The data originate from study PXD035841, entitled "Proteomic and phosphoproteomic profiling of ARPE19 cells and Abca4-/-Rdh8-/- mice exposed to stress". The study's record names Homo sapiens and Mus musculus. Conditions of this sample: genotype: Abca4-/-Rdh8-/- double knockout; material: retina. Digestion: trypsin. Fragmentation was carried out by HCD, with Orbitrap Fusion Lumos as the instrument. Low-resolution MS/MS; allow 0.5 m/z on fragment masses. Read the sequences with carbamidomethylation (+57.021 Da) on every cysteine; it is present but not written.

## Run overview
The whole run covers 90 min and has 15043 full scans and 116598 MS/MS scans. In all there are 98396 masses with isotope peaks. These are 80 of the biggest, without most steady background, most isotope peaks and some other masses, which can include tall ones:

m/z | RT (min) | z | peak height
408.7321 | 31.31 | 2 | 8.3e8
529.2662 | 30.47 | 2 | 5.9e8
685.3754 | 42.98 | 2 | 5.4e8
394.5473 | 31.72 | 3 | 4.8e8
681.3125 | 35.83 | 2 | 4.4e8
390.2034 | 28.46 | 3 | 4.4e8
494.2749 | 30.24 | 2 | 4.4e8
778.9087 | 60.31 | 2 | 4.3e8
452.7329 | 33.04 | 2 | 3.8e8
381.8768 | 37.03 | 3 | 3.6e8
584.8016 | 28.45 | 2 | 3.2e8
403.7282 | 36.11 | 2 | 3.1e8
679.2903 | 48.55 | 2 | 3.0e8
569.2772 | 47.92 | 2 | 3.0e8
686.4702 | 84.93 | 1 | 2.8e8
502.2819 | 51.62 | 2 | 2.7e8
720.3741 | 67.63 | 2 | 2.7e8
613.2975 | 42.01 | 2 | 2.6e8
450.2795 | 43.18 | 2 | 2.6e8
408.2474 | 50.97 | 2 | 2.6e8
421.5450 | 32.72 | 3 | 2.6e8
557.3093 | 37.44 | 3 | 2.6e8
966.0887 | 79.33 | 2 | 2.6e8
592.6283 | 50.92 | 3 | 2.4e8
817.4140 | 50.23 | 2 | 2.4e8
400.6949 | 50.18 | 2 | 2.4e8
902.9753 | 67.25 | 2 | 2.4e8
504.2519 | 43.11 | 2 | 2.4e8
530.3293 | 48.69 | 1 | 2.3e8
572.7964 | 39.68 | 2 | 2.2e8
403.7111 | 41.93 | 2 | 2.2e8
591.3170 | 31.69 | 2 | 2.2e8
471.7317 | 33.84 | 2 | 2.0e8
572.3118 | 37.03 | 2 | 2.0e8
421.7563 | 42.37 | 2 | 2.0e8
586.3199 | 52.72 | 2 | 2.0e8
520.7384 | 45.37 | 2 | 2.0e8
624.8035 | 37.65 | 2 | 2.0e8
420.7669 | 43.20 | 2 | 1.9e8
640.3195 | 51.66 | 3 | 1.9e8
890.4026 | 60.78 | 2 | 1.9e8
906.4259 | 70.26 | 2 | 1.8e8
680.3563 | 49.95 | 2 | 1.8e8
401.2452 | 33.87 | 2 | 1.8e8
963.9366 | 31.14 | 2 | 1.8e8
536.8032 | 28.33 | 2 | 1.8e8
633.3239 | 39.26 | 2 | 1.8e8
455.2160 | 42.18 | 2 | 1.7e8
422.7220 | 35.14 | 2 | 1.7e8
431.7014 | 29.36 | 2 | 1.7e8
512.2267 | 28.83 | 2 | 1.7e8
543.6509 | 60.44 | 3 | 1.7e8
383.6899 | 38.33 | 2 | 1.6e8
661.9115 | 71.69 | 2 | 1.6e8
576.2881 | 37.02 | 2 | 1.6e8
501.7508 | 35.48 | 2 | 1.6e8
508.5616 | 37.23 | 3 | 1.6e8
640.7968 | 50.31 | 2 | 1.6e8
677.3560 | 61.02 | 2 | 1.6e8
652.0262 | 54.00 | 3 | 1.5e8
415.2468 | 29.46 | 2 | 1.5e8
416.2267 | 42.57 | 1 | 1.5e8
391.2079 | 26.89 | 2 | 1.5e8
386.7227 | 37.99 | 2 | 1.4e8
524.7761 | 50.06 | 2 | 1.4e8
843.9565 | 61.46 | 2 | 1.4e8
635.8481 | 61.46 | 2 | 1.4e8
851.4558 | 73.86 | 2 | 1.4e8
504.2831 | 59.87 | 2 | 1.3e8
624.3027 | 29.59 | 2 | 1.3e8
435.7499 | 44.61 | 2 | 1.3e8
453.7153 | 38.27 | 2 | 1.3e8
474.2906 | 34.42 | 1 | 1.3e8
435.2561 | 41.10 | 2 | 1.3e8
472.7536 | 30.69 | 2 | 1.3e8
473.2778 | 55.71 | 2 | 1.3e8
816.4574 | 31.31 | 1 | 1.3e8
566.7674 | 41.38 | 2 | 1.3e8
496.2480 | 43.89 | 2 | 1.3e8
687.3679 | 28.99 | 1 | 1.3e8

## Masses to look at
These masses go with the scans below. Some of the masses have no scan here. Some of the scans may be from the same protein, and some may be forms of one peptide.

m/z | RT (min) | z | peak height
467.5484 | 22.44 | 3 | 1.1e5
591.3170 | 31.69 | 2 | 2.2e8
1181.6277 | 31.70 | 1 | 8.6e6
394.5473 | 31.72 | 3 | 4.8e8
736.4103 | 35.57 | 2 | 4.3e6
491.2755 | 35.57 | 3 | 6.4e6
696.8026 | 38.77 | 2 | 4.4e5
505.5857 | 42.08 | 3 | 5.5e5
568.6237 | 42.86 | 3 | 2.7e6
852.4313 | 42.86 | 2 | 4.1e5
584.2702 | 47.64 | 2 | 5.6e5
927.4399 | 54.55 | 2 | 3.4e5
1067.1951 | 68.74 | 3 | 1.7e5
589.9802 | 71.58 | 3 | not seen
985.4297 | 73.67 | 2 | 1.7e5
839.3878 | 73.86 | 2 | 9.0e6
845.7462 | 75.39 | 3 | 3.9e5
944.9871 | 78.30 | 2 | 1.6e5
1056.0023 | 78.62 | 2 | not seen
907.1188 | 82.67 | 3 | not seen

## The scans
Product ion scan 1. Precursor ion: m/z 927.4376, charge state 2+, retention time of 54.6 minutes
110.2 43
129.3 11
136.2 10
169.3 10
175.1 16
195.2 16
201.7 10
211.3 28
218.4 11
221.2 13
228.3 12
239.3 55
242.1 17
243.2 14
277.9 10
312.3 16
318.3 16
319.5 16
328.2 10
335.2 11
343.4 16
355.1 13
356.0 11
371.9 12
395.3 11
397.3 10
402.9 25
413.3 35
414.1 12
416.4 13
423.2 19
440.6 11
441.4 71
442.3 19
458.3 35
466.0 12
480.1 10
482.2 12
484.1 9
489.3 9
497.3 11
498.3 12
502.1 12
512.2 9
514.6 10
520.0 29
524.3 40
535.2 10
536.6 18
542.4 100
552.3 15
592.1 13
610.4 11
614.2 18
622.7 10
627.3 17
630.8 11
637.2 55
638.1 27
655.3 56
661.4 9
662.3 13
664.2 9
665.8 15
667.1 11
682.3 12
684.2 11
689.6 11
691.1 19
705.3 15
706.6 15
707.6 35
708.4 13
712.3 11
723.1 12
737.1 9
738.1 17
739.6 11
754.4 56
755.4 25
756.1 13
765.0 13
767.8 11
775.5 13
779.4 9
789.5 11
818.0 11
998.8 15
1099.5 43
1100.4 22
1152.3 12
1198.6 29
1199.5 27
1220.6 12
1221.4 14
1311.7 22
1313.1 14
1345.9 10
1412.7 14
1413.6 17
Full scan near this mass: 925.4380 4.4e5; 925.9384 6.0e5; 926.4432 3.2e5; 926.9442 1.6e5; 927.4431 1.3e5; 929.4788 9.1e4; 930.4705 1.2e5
Candidate: SDTHTLVTSGVYAWCR as its M+1 isotope
Conf.: secure, 99%
Assignments:
m/z 110.2: H immonium
m/z 136.2: Y immonium
m/z 175.1: y_1 or a_2
m/z 335.2: y_2
m/z 423.2: b_4-H2O
m/z 441.4: b_4
m/z 442.3: b_4 isotope
m/z 524.3: b_5-H2O
m/z 542.4: b_5
m/z 627.3: a_6
m/z 637.2: b_6-H2O
m/z 638.1: b_6-H2O isotope
m/z 655.3: b_6
m/z 754.4: b_7
m/z 755.4: y_5
m/z 775.5: y_13++
m/z 1099.5: y_9
m/z 1100.4: y_9 isotope
m/z 1198.6: y_10
m/z 1199.5: y_10 isotope
m/z 1311.7: y_11
m/z 1412.7: y_12

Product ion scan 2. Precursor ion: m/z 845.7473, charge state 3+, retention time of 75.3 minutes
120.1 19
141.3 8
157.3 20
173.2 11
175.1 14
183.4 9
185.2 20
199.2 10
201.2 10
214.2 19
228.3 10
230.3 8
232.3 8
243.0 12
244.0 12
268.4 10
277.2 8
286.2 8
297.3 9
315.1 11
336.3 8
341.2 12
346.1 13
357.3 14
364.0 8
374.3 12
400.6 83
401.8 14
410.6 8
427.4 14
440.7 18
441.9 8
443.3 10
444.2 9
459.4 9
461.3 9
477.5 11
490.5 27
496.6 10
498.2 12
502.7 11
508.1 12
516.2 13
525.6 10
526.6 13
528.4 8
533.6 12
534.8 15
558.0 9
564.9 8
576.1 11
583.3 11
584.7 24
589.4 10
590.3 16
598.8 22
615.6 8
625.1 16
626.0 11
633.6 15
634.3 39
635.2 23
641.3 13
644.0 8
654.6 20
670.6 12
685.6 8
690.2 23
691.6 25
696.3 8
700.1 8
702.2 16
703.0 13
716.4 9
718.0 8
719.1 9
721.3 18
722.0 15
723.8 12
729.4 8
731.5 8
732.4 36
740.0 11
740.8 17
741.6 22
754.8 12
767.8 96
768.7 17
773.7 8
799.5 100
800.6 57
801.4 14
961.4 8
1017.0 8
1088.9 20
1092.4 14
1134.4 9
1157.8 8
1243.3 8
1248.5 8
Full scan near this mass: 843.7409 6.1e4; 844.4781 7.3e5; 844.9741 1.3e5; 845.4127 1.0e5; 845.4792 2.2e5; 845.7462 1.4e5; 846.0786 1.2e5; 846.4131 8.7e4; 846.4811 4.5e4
Candidate: VNCSDNEFTQALTAAIPPESLTR as its M+1 isotope
Conf.: favoured, 70%
Other candidates: VNCSDN[+0.9840]EFTQALTAAIPPESLTR - outside chance, 5%; VNCSDNEFTQ[+0.9840]ALTAAIPPESLTR - outside chance, 5%; something else - outside chance, 20%
Assignments under the best match:
m/z 120.1: F immonium
m/z 175.1: y_1
m/z 214.2: b_2
m/z 374.3: b_3
m/z 400.6: y_7++
m/z 443.3: b_4-H2O
m/z 461.3: b_4
m/z 576.1: b_5
m/z 670.6: y_13++
m/z 690.2: b_6
m/z 740.8: b_13++
m/z 767.8: b_14-H2O++
m/z 799.5: y_7
m/z 800.6: y_7 isotope

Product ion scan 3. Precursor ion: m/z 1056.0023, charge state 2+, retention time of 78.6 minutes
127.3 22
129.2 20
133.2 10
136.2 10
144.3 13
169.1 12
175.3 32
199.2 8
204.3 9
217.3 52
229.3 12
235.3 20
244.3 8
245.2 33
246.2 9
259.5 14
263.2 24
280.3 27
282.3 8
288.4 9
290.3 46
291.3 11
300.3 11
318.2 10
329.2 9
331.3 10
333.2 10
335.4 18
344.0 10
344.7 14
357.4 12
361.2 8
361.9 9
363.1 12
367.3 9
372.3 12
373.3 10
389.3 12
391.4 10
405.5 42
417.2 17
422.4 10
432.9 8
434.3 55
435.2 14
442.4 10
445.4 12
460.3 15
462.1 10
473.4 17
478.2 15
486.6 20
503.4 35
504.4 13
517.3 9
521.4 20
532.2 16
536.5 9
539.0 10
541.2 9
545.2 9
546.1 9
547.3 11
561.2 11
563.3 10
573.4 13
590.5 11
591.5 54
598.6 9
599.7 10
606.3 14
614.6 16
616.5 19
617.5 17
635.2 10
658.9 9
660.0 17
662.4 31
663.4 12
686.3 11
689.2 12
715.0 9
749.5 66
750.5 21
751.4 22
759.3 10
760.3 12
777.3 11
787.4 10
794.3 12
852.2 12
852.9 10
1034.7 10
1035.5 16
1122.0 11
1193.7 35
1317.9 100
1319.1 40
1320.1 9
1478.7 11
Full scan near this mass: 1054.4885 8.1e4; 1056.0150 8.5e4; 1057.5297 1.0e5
Candidate: VYK[+43.0058]SLCPVSWVSAWDDR
Conf.: probable, 90%
Assignments:
m/z 136.2: Y immonium
m/z 175.3: y_1
m/z 235.3: a_2
m/z 245.2: b_2-H2O
m/z 263.2: b_2
m/z 290.3: y_2
m/z 405.5: y_3
m/z 417.2: b_3-NH3
m/z 434.3: b_3
m/z 435.2: b_3 isotope
m/z 503.4: b_4-H2O
m/z 521.4: b_4
m/z 573.4: y_4-H2O
m/z 591.5: y_4
m/z 616.5: b_5-H2O
m/z 662.4: y_5
m/z 663.4: y_5 isotope
m/z 749.5: y_6
m/z 750.5: y_6 isotope
m/z 1034.7: y_8
m/z 1317.9: y_11
m/z 1319.1: y_11 isotope

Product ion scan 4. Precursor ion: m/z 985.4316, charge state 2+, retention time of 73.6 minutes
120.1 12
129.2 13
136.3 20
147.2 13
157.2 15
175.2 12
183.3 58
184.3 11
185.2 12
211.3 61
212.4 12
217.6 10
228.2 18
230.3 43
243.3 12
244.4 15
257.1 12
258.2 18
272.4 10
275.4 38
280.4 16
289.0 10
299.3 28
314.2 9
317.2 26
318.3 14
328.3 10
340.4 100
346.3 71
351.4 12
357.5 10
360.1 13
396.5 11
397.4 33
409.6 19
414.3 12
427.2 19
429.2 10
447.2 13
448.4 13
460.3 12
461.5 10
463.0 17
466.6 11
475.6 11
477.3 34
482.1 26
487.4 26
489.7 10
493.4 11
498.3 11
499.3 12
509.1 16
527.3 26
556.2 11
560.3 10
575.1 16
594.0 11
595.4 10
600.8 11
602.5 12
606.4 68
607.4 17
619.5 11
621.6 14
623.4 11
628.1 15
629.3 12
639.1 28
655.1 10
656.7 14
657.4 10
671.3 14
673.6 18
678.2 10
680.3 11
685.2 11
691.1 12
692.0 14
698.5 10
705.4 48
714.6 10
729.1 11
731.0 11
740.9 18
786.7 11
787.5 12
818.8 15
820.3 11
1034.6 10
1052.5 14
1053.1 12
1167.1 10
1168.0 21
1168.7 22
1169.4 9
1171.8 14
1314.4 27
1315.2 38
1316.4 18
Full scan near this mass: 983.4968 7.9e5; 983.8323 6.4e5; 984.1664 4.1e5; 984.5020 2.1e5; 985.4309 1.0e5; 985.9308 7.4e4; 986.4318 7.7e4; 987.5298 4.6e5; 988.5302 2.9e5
Candidate: DNSPLEFDSEMVEMAQK
Conf.: secure, 99%
Assignments:
m/z 120.1: F immonium
m/z 147.2: y_1
m/z 230.3: b_2
m/z 258.2: y_2-NH3
m/z 275.4: y_2
m/z 289.0: a_3
m/z 299.3: b_3-H2O
m/z 317.2: b_3
m/z 328.3: y_3-H2O
m/z 346.3: y_3
m/z 397.4: b_4-NH3
m/z 414.3: b_4
m/z 460.3: y_4-NH3
m/z 477.3: y_4
m/z 499.3: a_5
m/z 527.3: b_5
m/z 606.4: y_5
m/z 607.4: y_5 isotope
m/z 705.4: y_6
m/z 1052.5: y_9

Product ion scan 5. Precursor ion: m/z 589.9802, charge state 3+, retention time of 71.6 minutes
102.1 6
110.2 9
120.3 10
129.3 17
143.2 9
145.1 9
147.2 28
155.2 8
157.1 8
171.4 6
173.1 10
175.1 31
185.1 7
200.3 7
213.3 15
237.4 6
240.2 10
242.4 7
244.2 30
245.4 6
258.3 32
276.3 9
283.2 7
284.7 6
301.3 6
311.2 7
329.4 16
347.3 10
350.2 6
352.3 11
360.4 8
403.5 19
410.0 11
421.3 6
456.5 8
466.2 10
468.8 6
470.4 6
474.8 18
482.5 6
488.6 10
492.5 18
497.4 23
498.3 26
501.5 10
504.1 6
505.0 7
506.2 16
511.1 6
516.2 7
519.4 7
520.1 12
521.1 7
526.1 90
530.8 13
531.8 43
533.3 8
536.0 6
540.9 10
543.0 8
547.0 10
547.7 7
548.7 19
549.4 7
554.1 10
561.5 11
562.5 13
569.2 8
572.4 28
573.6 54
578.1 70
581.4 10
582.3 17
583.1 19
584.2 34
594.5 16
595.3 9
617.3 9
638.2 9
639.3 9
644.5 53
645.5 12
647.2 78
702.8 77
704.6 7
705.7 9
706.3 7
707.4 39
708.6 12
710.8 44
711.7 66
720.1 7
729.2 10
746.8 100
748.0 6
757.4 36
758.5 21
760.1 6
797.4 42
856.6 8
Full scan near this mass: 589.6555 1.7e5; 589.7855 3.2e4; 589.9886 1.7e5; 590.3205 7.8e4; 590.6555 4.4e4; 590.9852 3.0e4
Candidate: SSTAQ[+0.9840]EAVHVIAGLLDR
Conf.: probable, 90%
Assignments:
m/z 110.2: H immonium
m/z 147.2: a_2
m/z 157.1: b_2-H2O or y_1-H2O
m/z 175.1: y_1 or b_2
m/z 276.3: b_3
m/z 347.3: b_4
m/z 403.5: y_3
m/z 497.4: y_9++ or b_10-H2O++
m/z 516.2: y_4
m/z 547.0: y_10++
m/z 573.6: y_5
m/z 582.3: y_11++
m/z 584.2: precursor-H2O+++
m/z 644.5: y_6
m/z 645.5: y_6 isotope
m/z 647.2: y_12++
m/z 711.7: y_13++
m/z 746.8: y_14++
m/z 757.4: y_7
m/z 758.5: y_7 isotope
m/z 797.4: y_15++ or b_16++
m/z 856.6: y_8

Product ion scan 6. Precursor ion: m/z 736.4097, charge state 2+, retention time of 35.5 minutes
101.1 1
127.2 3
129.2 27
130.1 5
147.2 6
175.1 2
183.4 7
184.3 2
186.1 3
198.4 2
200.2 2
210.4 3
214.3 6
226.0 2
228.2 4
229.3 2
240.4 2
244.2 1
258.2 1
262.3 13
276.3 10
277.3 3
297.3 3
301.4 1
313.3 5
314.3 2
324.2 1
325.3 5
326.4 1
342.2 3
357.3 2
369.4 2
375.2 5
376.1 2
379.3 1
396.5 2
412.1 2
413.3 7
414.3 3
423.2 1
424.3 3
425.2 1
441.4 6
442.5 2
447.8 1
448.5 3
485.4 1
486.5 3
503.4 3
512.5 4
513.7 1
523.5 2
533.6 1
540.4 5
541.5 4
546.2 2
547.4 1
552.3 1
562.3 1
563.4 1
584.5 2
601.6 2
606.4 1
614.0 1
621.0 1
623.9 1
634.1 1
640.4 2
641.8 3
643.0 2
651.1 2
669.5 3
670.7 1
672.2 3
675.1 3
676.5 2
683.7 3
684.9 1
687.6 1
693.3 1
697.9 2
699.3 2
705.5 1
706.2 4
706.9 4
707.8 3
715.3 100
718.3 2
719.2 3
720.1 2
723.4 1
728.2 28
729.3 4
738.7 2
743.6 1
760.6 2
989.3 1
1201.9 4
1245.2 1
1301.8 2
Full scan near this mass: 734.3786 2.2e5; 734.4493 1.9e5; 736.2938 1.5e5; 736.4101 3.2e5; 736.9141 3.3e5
Candidate: KVNVVEQEK[+43.0058]IDK
Conf.: probable, 85%
Other candidates: something else - outside chance, 15%
Assignments:
m/z 129.2: y_1-H2O
m/z 147.2: y_1
m/z 200.2: a_2
m/z 210.4: b_2-H2O
m/z 228.2: b_2
m/z 262.3: y_2
m/z 325.3: b_3-NH3
m/z 342.2: b_3
m/z 375.2: y_3
m/z 413.3: a_4
m/z 424.3: b_4-NH3
m/z 441.4: b_4
m/z 442.5: b_4 isotope
m/z 512.5: a_5
m/z 540.4: b_5
m/z 546.2: y_4
m/z 669.5: b_6
m/z 670.7: b_6 isotope

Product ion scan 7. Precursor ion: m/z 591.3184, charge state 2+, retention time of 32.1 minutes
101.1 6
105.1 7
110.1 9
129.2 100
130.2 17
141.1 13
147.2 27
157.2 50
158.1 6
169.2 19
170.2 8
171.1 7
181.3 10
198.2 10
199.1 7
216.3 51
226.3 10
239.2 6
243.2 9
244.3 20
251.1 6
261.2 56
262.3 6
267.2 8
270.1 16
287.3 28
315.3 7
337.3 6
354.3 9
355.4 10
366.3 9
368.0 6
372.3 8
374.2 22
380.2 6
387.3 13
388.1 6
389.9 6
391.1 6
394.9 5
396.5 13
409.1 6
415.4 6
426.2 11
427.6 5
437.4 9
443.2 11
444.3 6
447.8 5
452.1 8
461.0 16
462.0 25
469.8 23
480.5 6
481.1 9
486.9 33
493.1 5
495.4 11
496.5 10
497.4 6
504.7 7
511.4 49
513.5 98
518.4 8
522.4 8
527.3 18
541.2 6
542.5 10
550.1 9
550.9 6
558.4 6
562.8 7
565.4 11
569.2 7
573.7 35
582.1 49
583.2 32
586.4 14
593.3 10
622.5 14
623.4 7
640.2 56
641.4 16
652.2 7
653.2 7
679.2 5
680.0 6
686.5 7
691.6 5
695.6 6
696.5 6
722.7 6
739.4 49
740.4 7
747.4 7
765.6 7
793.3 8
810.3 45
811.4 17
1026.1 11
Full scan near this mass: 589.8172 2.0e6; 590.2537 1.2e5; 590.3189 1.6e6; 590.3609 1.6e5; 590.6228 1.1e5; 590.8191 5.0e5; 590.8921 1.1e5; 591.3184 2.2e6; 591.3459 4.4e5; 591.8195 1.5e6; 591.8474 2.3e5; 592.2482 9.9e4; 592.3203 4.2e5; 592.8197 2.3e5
Candidate: GVSQAVEHINK
Conf.: secure, 99%
Assignments:
m/z 110.1: H immonium
m/z 129.2: a_2
m/z 147.2: y_1
m/z 157.2: b_2
m/z 216.3: a_3
m/z 226.3: b_3-H2O
m/z 243.2: y_2-H2O
m/z 244.3: b_3
m/z 261.2: y_2
m/z 354.3: b_4-H2O
m/z 355.4: b_4-NH3
m/z 372.3: b_4
m/z 374.2: y_3
m/z 426.2: b_5-NH3
m/z 443.2: b_5
m/z 469.8: y_8++
m/z 511.4: y_4
m/z 513.5: y_9++
m/z 542.5: b_6
m/z 582.1: precursor-H2O++
m/z 640.2: y_5
m/z 641.4: y_5 isotope
m/z 739.4: y_6
m/z 740.4: y_6 isotope
m/z 810.3: y_7
m/z 811.4: y_7 isotope

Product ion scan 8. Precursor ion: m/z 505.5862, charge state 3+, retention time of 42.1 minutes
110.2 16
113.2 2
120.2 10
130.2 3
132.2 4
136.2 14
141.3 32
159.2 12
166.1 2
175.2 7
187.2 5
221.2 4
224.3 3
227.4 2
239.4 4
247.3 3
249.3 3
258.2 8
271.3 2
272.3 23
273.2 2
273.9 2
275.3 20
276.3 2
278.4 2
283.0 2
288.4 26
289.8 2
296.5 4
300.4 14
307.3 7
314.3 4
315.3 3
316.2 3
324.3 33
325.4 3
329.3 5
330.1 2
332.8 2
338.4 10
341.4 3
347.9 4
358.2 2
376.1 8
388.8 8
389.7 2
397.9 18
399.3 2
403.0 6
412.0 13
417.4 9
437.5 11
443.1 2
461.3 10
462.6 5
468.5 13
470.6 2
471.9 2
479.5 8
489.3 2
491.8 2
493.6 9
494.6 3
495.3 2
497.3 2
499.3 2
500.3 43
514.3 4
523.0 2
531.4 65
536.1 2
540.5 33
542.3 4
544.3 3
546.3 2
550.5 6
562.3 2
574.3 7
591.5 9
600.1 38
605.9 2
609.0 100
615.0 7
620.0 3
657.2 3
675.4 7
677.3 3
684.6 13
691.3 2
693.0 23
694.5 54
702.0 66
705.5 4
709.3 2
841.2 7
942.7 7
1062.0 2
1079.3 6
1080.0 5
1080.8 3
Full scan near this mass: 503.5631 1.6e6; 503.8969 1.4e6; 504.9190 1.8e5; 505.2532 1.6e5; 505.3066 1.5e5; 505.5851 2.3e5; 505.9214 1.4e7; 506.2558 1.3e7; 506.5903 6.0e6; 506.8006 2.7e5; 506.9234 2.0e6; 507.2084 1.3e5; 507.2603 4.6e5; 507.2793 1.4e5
Candidate: ESAPGSFFTRYPR
Conf.: outside chance, 35%
Other candidates: something else - favoured, 65%
Assignments:
m/z 120.2: F immonium
m/z 136.2: Y immonium
m/z 175.2: y_1
m/z 272.3: y_2
m/z 288.4: b_3
m/z 412.0: b_8++ or y_6-NH3++
m/z 493.6: y_7++
m/z 540.5: b_10++
m/z 591.5: y_4
m/z 684.6: y_12-H2O++

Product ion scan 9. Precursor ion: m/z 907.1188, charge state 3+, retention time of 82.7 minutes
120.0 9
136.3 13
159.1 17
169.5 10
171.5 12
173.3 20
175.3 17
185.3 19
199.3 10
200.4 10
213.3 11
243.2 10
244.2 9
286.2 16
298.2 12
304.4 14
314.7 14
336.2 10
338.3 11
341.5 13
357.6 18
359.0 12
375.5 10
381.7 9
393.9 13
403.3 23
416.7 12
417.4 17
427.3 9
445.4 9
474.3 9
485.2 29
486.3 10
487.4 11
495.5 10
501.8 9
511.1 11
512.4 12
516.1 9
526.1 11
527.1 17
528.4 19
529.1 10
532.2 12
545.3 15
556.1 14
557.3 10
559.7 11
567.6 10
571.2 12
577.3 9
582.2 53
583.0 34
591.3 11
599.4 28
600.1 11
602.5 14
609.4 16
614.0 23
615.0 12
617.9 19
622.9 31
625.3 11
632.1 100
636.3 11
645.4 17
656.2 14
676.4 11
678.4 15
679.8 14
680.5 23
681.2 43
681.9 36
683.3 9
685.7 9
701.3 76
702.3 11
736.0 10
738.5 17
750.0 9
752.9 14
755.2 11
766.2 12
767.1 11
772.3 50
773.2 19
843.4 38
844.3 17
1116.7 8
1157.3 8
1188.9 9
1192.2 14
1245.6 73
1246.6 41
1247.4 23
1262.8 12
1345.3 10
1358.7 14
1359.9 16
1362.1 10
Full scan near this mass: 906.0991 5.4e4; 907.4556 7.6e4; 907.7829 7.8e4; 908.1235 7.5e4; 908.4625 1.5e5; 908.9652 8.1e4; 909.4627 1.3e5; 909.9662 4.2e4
Candidate: TAIAK[+43.0058]AGYTDQVVIGMDVAASEFYR
Conf.: probable, 90%
Assignments:
m/z 120.0: F immonium
m/z 136.3: Y immonium
m/z 173.3: b_2
m/z 175.3: y_1
m/z 286.2: b_3
m/z 338.3: y_2
m/z 485.2: y_3
m/z 486.3: y_3 isotope
m/z 528.4: b_5
m/z 582.2: b_11++
m/z 599.4: b_6
m/z 622.9: b_12-H2O++
m/z 632.1: b_12++
m/z 679.8: y_12++
m/z 681.2: b_13++
m/z 701.3: y_5
m/z 702.3: y_5 isotope
m/z 772.3: y_6
m/z 773.2: y_6 isotope
m/z 843.4: y_7
m/z 844.3: y_7 isotope
m/z 1245.6: y_11
m/z 1246.6: y_11 isotope
m/z 1358.7: y_12

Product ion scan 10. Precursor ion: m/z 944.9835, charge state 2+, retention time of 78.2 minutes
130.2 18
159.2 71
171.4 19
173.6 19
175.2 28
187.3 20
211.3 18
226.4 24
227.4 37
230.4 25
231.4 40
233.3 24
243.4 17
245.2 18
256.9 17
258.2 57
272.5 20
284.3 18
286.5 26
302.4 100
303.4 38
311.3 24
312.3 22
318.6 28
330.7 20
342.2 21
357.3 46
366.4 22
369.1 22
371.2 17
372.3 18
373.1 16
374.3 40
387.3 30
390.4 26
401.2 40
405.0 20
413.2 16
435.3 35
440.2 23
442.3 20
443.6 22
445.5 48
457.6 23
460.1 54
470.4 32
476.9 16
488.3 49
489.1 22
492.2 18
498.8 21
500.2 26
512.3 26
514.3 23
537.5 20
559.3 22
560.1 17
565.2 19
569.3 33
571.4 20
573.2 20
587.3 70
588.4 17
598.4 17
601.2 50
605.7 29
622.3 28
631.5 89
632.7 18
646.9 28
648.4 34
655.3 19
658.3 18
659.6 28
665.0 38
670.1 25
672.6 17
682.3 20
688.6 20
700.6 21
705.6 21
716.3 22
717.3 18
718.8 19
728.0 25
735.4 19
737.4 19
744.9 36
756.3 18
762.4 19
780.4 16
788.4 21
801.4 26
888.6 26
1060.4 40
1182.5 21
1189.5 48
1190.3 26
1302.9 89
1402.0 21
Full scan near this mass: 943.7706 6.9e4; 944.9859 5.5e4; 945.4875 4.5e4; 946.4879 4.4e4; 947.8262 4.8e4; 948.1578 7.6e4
Candidate: TEAWVLETAGSLWAAQR
Conf.: secure, 99%
Assignments:
m/z 159.2: W immonium
m/z 175.2: y_1
m/z 231.4: b_2
m/z 284.3: b_3-H2O
m/z 302.4: b_3
m/z 374.3: y_3
m/z 445.5: y_4
m/z 470.4: b_4-H2O
m/z 488.3: b_4
m/z 587.3: b_5
m/z 588.4: b_5 isotope
m/z 631.5: y_5
m/z 632.7: y_5 isotope
m/z 672.6: a_6
m/z 700.6: b_6
m/z 744.9: y_6
m/z 888.6: y_8
m/z 1060.4: y_10
m/z 1189.5: y_11
m/z 1190.3: y_11 isotope
m/z 1302.9: y_12
m/z 1402.0: y_13

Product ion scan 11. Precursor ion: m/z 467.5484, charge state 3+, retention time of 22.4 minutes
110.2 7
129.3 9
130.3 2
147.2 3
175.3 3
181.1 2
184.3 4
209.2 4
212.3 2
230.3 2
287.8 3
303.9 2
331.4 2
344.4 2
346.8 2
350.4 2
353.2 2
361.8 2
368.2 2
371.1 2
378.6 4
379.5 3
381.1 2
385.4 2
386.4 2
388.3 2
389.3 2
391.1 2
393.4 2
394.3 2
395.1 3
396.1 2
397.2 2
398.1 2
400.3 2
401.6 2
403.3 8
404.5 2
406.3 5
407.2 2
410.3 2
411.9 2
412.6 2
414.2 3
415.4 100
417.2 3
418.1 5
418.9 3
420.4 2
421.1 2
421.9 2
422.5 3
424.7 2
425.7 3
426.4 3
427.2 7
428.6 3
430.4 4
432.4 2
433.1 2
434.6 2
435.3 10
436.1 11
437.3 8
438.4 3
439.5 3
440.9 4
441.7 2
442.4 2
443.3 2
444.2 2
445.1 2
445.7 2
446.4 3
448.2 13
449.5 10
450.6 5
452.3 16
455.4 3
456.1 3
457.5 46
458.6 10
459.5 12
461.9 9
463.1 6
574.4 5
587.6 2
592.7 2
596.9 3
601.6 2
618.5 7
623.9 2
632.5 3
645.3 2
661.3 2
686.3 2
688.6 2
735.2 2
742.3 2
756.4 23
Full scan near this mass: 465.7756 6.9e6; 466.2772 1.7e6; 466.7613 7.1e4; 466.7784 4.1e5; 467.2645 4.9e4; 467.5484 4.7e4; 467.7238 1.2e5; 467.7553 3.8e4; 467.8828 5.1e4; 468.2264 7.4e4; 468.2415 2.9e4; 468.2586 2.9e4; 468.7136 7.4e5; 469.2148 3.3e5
Candidate: HASSENNSHYVR
Conf.: probable, 90%
Assignments:
m/z 175.3: y_1
m/z 181.1: a_2
m/z 209.2: b_2
m/z 461.9: precursor-H2O+++
m/z 574.4: y_4
m/z 661.3: y_5

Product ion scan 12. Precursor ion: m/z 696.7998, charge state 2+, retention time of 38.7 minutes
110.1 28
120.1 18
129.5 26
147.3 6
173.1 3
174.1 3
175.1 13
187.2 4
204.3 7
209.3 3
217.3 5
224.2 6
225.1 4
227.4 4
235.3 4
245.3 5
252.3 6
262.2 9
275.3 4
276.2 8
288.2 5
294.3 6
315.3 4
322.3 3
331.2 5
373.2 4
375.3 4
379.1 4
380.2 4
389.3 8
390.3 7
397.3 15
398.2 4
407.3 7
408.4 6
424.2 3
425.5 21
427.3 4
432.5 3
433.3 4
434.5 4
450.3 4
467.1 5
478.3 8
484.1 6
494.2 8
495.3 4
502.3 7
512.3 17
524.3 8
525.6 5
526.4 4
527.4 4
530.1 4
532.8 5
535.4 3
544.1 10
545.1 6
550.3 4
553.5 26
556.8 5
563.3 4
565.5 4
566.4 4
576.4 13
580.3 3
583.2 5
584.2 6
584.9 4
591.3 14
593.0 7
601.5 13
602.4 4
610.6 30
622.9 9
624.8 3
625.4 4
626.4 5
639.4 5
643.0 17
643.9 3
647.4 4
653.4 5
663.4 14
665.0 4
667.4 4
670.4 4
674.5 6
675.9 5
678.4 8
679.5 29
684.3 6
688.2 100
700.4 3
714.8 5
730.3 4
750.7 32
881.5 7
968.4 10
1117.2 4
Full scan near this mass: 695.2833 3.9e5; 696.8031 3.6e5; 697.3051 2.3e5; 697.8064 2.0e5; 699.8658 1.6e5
Candidate: [+42.0106]-MNHSMSSGSGSLR
Conf.: probable, 90%
Assignments:
m/z 110.1: H immonium
m/z 174.1: b_1
m/z 175.1: y_1
m/z 375.3: y_3
m/z 397.3: a_3
m/z 407.3: b_3-H2O
m/z 494.2: b_4-H2O
m/z 502.3: y_5-NH3
m/z 512.3: b_4
m/z 553.5: y_11++ or b_11++
m/z 576.4: y_6
m/z 610.6: y_12++
m/z 625.4: b_5-H2O
m/z 626.4: b_5-NH3
m/z 643.0: b_5
m/z 643.9: b_5 isotope
m/z 663.4: y_7
m/z 688.2: precursor-H2O++
m/z 730.3: b_6
m/z 750.7: y_8
m/z 881.5: y_9
m/z 968.4: y_10

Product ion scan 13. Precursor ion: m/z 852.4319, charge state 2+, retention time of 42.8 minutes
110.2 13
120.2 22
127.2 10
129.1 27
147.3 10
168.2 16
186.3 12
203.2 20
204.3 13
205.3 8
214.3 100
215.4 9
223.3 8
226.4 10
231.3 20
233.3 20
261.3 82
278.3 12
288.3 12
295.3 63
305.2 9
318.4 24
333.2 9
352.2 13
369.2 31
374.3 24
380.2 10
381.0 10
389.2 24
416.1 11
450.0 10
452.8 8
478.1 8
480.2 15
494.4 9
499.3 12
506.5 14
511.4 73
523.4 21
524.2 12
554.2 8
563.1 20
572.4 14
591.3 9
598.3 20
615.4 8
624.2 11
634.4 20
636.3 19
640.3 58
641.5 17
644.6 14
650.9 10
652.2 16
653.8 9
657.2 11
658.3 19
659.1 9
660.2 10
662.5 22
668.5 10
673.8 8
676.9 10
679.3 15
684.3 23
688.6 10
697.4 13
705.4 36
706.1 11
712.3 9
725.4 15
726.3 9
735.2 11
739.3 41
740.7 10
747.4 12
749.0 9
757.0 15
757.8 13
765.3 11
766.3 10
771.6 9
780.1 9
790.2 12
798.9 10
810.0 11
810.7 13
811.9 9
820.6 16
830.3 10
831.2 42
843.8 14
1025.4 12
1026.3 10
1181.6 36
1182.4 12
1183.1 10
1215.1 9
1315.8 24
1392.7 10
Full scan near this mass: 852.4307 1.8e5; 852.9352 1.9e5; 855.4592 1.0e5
Compared with scan 7, this peptide measures about 522.23 Da heavier. Recurring here: that scan's y_1, y_2, y_3, y_4, y_5 and y_6. Shifted by that mass: scan 7's b_2 to 679.3 (b_6 here).
Candidate: FM[+15.9949]GK[+43.0058]GVSQAVEHINK
Conf.: probable, 90%
Assignments:
m/z 110.2: H immonium
m/z 129.1: y_1-H2O
m/z 147.3: y_1
m/z 261.3: y_2
m/z 295.3: b_2
m/z 352.2: b_3
m/z 374.3: y_3
m/z 511.4: y_4
m/z 523.4: b_4
m/z 563.1: y_10++ or b_5-NH3
m/z 640.3: y_5
m/z 641.5: y_5 isotope
m/z 662.5: b_6-NH3
m/z 679.3: b_6
m/z 705.4: y_13++
m/z 739.3: y_6
m/z 843.8: precursor-H2O++
m/z 1025.4: y_9
m/z 1181.6: y_11

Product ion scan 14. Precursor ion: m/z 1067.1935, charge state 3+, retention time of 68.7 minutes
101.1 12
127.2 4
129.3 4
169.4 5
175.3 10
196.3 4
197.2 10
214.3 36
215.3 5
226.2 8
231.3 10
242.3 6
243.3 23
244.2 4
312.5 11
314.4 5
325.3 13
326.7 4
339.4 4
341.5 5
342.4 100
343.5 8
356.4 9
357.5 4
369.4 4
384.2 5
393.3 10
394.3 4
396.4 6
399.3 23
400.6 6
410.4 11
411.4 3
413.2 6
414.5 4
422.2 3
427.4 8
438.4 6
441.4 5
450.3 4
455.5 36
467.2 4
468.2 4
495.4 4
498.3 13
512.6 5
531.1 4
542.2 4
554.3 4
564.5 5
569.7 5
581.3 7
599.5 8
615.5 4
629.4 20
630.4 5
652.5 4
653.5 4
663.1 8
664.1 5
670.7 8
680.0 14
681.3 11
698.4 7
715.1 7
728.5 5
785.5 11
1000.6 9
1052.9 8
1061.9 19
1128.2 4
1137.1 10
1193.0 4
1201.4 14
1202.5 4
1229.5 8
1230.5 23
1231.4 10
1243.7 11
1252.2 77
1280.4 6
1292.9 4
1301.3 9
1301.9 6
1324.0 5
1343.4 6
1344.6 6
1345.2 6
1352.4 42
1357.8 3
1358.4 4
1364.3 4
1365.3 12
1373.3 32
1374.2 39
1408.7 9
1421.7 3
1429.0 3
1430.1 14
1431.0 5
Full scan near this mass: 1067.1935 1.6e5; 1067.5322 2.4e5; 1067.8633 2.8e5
Candidate: VNQIGSVTESIQACK[+43.0058]LAQSNGWGVMVSHR
Conf.: uncertain, 40%
Other candidates: VNQIGSVTESLQACK[+43.0058]LAQSNGWGVMVSHR - uncertain, 40%; something else - outside chance, 20%
Assignments under the best match:
m/z 175.3: y_1
m/z 196.3: b_2-H2O
m/z 197.2: b_2-NH3
m/z 214.3: b_2
m/z 312.5: y_2
m/z 325.3: b_3-NH3
m/z 342.4: b_3
m/z 393.3: y_7++
m/z 399.3: y_3
m/z 427.4: a_4
m/z 438.4: b_4-NH3
m/z 455.5: b_4
m/z 495.4: b_5-NH3
m/z 498.3: y_4
m/z 512.6: b_5
m/z 599.5: b_6
m/z 629.4: y_5
m/z 630.4: y_5 isotope
m/z 698.4: b_7
m/z 728.5: y_6
m/z 785.5: y_7
m/z 1201.4: y_21++
m/z 1229.5: y_11
m/z 1301.3: y_23++
m/z 1357.8: y_12
m/z 1373.3: y_25++
m/z 1429.0: y_13
m/z 1430.1: y_26++

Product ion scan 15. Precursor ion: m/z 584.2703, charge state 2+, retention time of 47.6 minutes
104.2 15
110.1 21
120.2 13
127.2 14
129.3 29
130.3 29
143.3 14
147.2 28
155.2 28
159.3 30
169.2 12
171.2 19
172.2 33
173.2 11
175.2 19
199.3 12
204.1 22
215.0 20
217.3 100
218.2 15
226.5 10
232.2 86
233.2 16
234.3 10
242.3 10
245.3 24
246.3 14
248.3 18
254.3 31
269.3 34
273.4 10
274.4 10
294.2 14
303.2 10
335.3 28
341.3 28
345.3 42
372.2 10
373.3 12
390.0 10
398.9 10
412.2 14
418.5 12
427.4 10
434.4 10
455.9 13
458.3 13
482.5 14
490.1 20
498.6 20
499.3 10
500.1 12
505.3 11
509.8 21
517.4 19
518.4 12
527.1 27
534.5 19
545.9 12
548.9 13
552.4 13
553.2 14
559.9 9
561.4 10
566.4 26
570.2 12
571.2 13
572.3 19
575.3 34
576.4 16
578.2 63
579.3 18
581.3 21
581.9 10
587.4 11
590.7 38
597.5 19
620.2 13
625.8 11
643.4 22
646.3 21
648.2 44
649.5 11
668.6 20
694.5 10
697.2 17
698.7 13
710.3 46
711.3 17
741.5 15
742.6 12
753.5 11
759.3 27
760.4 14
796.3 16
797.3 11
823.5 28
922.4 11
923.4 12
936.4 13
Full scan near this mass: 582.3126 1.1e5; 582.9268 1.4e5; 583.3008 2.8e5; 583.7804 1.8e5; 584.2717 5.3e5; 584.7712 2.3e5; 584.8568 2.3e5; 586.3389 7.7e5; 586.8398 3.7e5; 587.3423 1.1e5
Candidate: ACILEM[+15.9949]VCR
Conf.: secure, 99%
Assignments:
m/z 175.2: y_1
m/z 204.1: a_2
m/z 232.2: b_2
m/z 335.3: y_2
m/z 345.3: b_3
m/z 434.4: y_3
m/z 458.3: b_4
m/z 575.3: precursor-H2O++
m/z 587.4: b_5
m/z 710.3: y_5
m/z 711.3: y_5 isotope
m/z 823.5: y_6

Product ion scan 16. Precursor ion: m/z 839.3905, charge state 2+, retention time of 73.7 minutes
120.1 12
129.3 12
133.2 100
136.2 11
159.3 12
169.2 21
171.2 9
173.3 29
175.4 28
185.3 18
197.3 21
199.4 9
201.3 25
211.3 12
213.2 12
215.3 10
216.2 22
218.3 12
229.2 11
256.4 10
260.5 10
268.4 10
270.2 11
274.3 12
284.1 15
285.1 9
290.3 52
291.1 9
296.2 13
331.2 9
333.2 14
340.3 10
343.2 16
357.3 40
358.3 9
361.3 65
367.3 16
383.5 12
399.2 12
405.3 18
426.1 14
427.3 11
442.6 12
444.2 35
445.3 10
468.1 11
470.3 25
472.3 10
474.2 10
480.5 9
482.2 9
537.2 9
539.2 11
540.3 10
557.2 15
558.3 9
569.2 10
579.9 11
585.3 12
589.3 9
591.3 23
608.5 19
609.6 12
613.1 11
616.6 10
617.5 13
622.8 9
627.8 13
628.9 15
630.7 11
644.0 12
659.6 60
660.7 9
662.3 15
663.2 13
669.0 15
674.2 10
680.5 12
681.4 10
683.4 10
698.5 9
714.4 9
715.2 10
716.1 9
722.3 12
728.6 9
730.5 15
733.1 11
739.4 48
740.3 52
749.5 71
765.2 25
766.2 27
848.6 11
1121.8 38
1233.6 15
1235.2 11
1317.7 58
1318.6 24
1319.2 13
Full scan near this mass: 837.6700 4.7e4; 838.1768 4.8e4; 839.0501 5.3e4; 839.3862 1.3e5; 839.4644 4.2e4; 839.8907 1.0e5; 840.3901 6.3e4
Against scan 3, this peptide measures about 433.22 Da lighter. Recurring here: scan 3's y_1, y_2, y_3, y_4, y_5, y_6 and y_11.
Candidate: SLCPVSWVSAWDDR
Conf.: secure, 99%
Assignments:
m/z 159.3: W immonium
m/z 173.3: a_2
m/z 175.4: y_1
m/z 201.3: b_2
m/z 290.3: y_2
m/z 333.2: a_3
m/z 343.2: b_3-H2O
m/z 361.3: b_3
m/z 405.3: y_3
m/z 591.3: y_4
m/z 659.6: y_11++
m/z 662.3: y_5
m/z 739.4: y_12++
m/z 749.5: y_6
m/z 848.6: y_7
m/z 1121.8: y_9
m/z 1317.7: y_11
m/z 1318.6: y_11 isotope

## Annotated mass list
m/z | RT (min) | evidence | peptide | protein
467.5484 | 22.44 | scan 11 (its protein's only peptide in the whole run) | HASSENNSHYVR | Plch1 (rests on one peptide)
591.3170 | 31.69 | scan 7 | GVSQAVEHINK | Eno1
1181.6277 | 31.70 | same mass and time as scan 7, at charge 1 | GVSQAVEHINK | Eno1
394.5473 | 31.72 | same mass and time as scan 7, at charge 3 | GVSQAVEHINK | Eno1
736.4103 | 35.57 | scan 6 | KVNVVEQEK[+43.0058]IDK | Eno1
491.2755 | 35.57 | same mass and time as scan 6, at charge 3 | KVNVVEQEK[+43.0058]IDK | Eno1
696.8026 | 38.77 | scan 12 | [+42.0106]-MNHSMSSGSGSLR | Dlg2
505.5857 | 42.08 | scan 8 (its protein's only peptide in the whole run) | ESAPGSFFTRYPR (only a guess) | Foxred2, if the peptide is right (rests on one peptide)
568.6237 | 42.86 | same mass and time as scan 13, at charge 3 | FM[+15.9949]GK[+43.0058]GVSQAVEHINK | Eno1
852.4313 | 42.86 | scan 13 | FM[+15.9949]GK[+43.0058]GVSQAVEHINK | Eno1
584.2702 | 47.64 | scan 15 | ACILEM[+15.9949]VCR | Opn1sw
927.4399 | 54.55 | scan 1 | SDTHTLVTSGVYAWCR as its M+1 isotope | Icmt
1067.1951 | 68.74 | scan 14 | VNQIGSVTESIQACK[+43.0058]LAQSNGWGVMVSHR (only a guess) | Eno1 (or a close relative), if the peptide is right
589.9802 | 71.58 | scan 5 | SSTAQ[+0.9840]EAVHVIAGLLDR | Scrn2
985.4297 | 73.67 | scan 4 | DNSPLEFDSEMVEMAQK | Bbs4
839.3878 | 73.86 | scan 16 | SLCPVSWVSAWDDR | Cox6b1
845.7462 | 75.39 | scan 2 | VNCSDNEFTQALTAAIPPESLTR as its M+1 isotope (modification uncertain) | Immt
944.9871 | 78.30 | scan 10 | TEAWVLETAGSLWAAQR | Scrn2
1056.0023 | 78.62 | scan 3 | VYK[+43.0058]SLCPVSWVSAWDDR | Cox6b1
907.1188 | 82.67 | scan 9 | TAIAK[+43.0058]AGYTDQVVIGMDVAASEFYR | Eno1

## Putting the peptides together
- Scans 3 and 16: 2 peptides of Cytochrome c oxidase subunit 6B1 (Cox6b1, P56391). These scans cover residues 60-76 of its 86 residues.
- Scans 5 and 10: 2 peptides of Secernin-2 (Scrn2, Q8VCA8). These scans cover residues 125-141 and 167-183 of its 425 residues.
- Scans 6, 7, 9 and 13: 4 peptides of Alpha-enolase (Eno1, P17182). These scans cover residues 57-71, 81-92 and 229-253 of its 434 residues. Scan 14 may belong here too.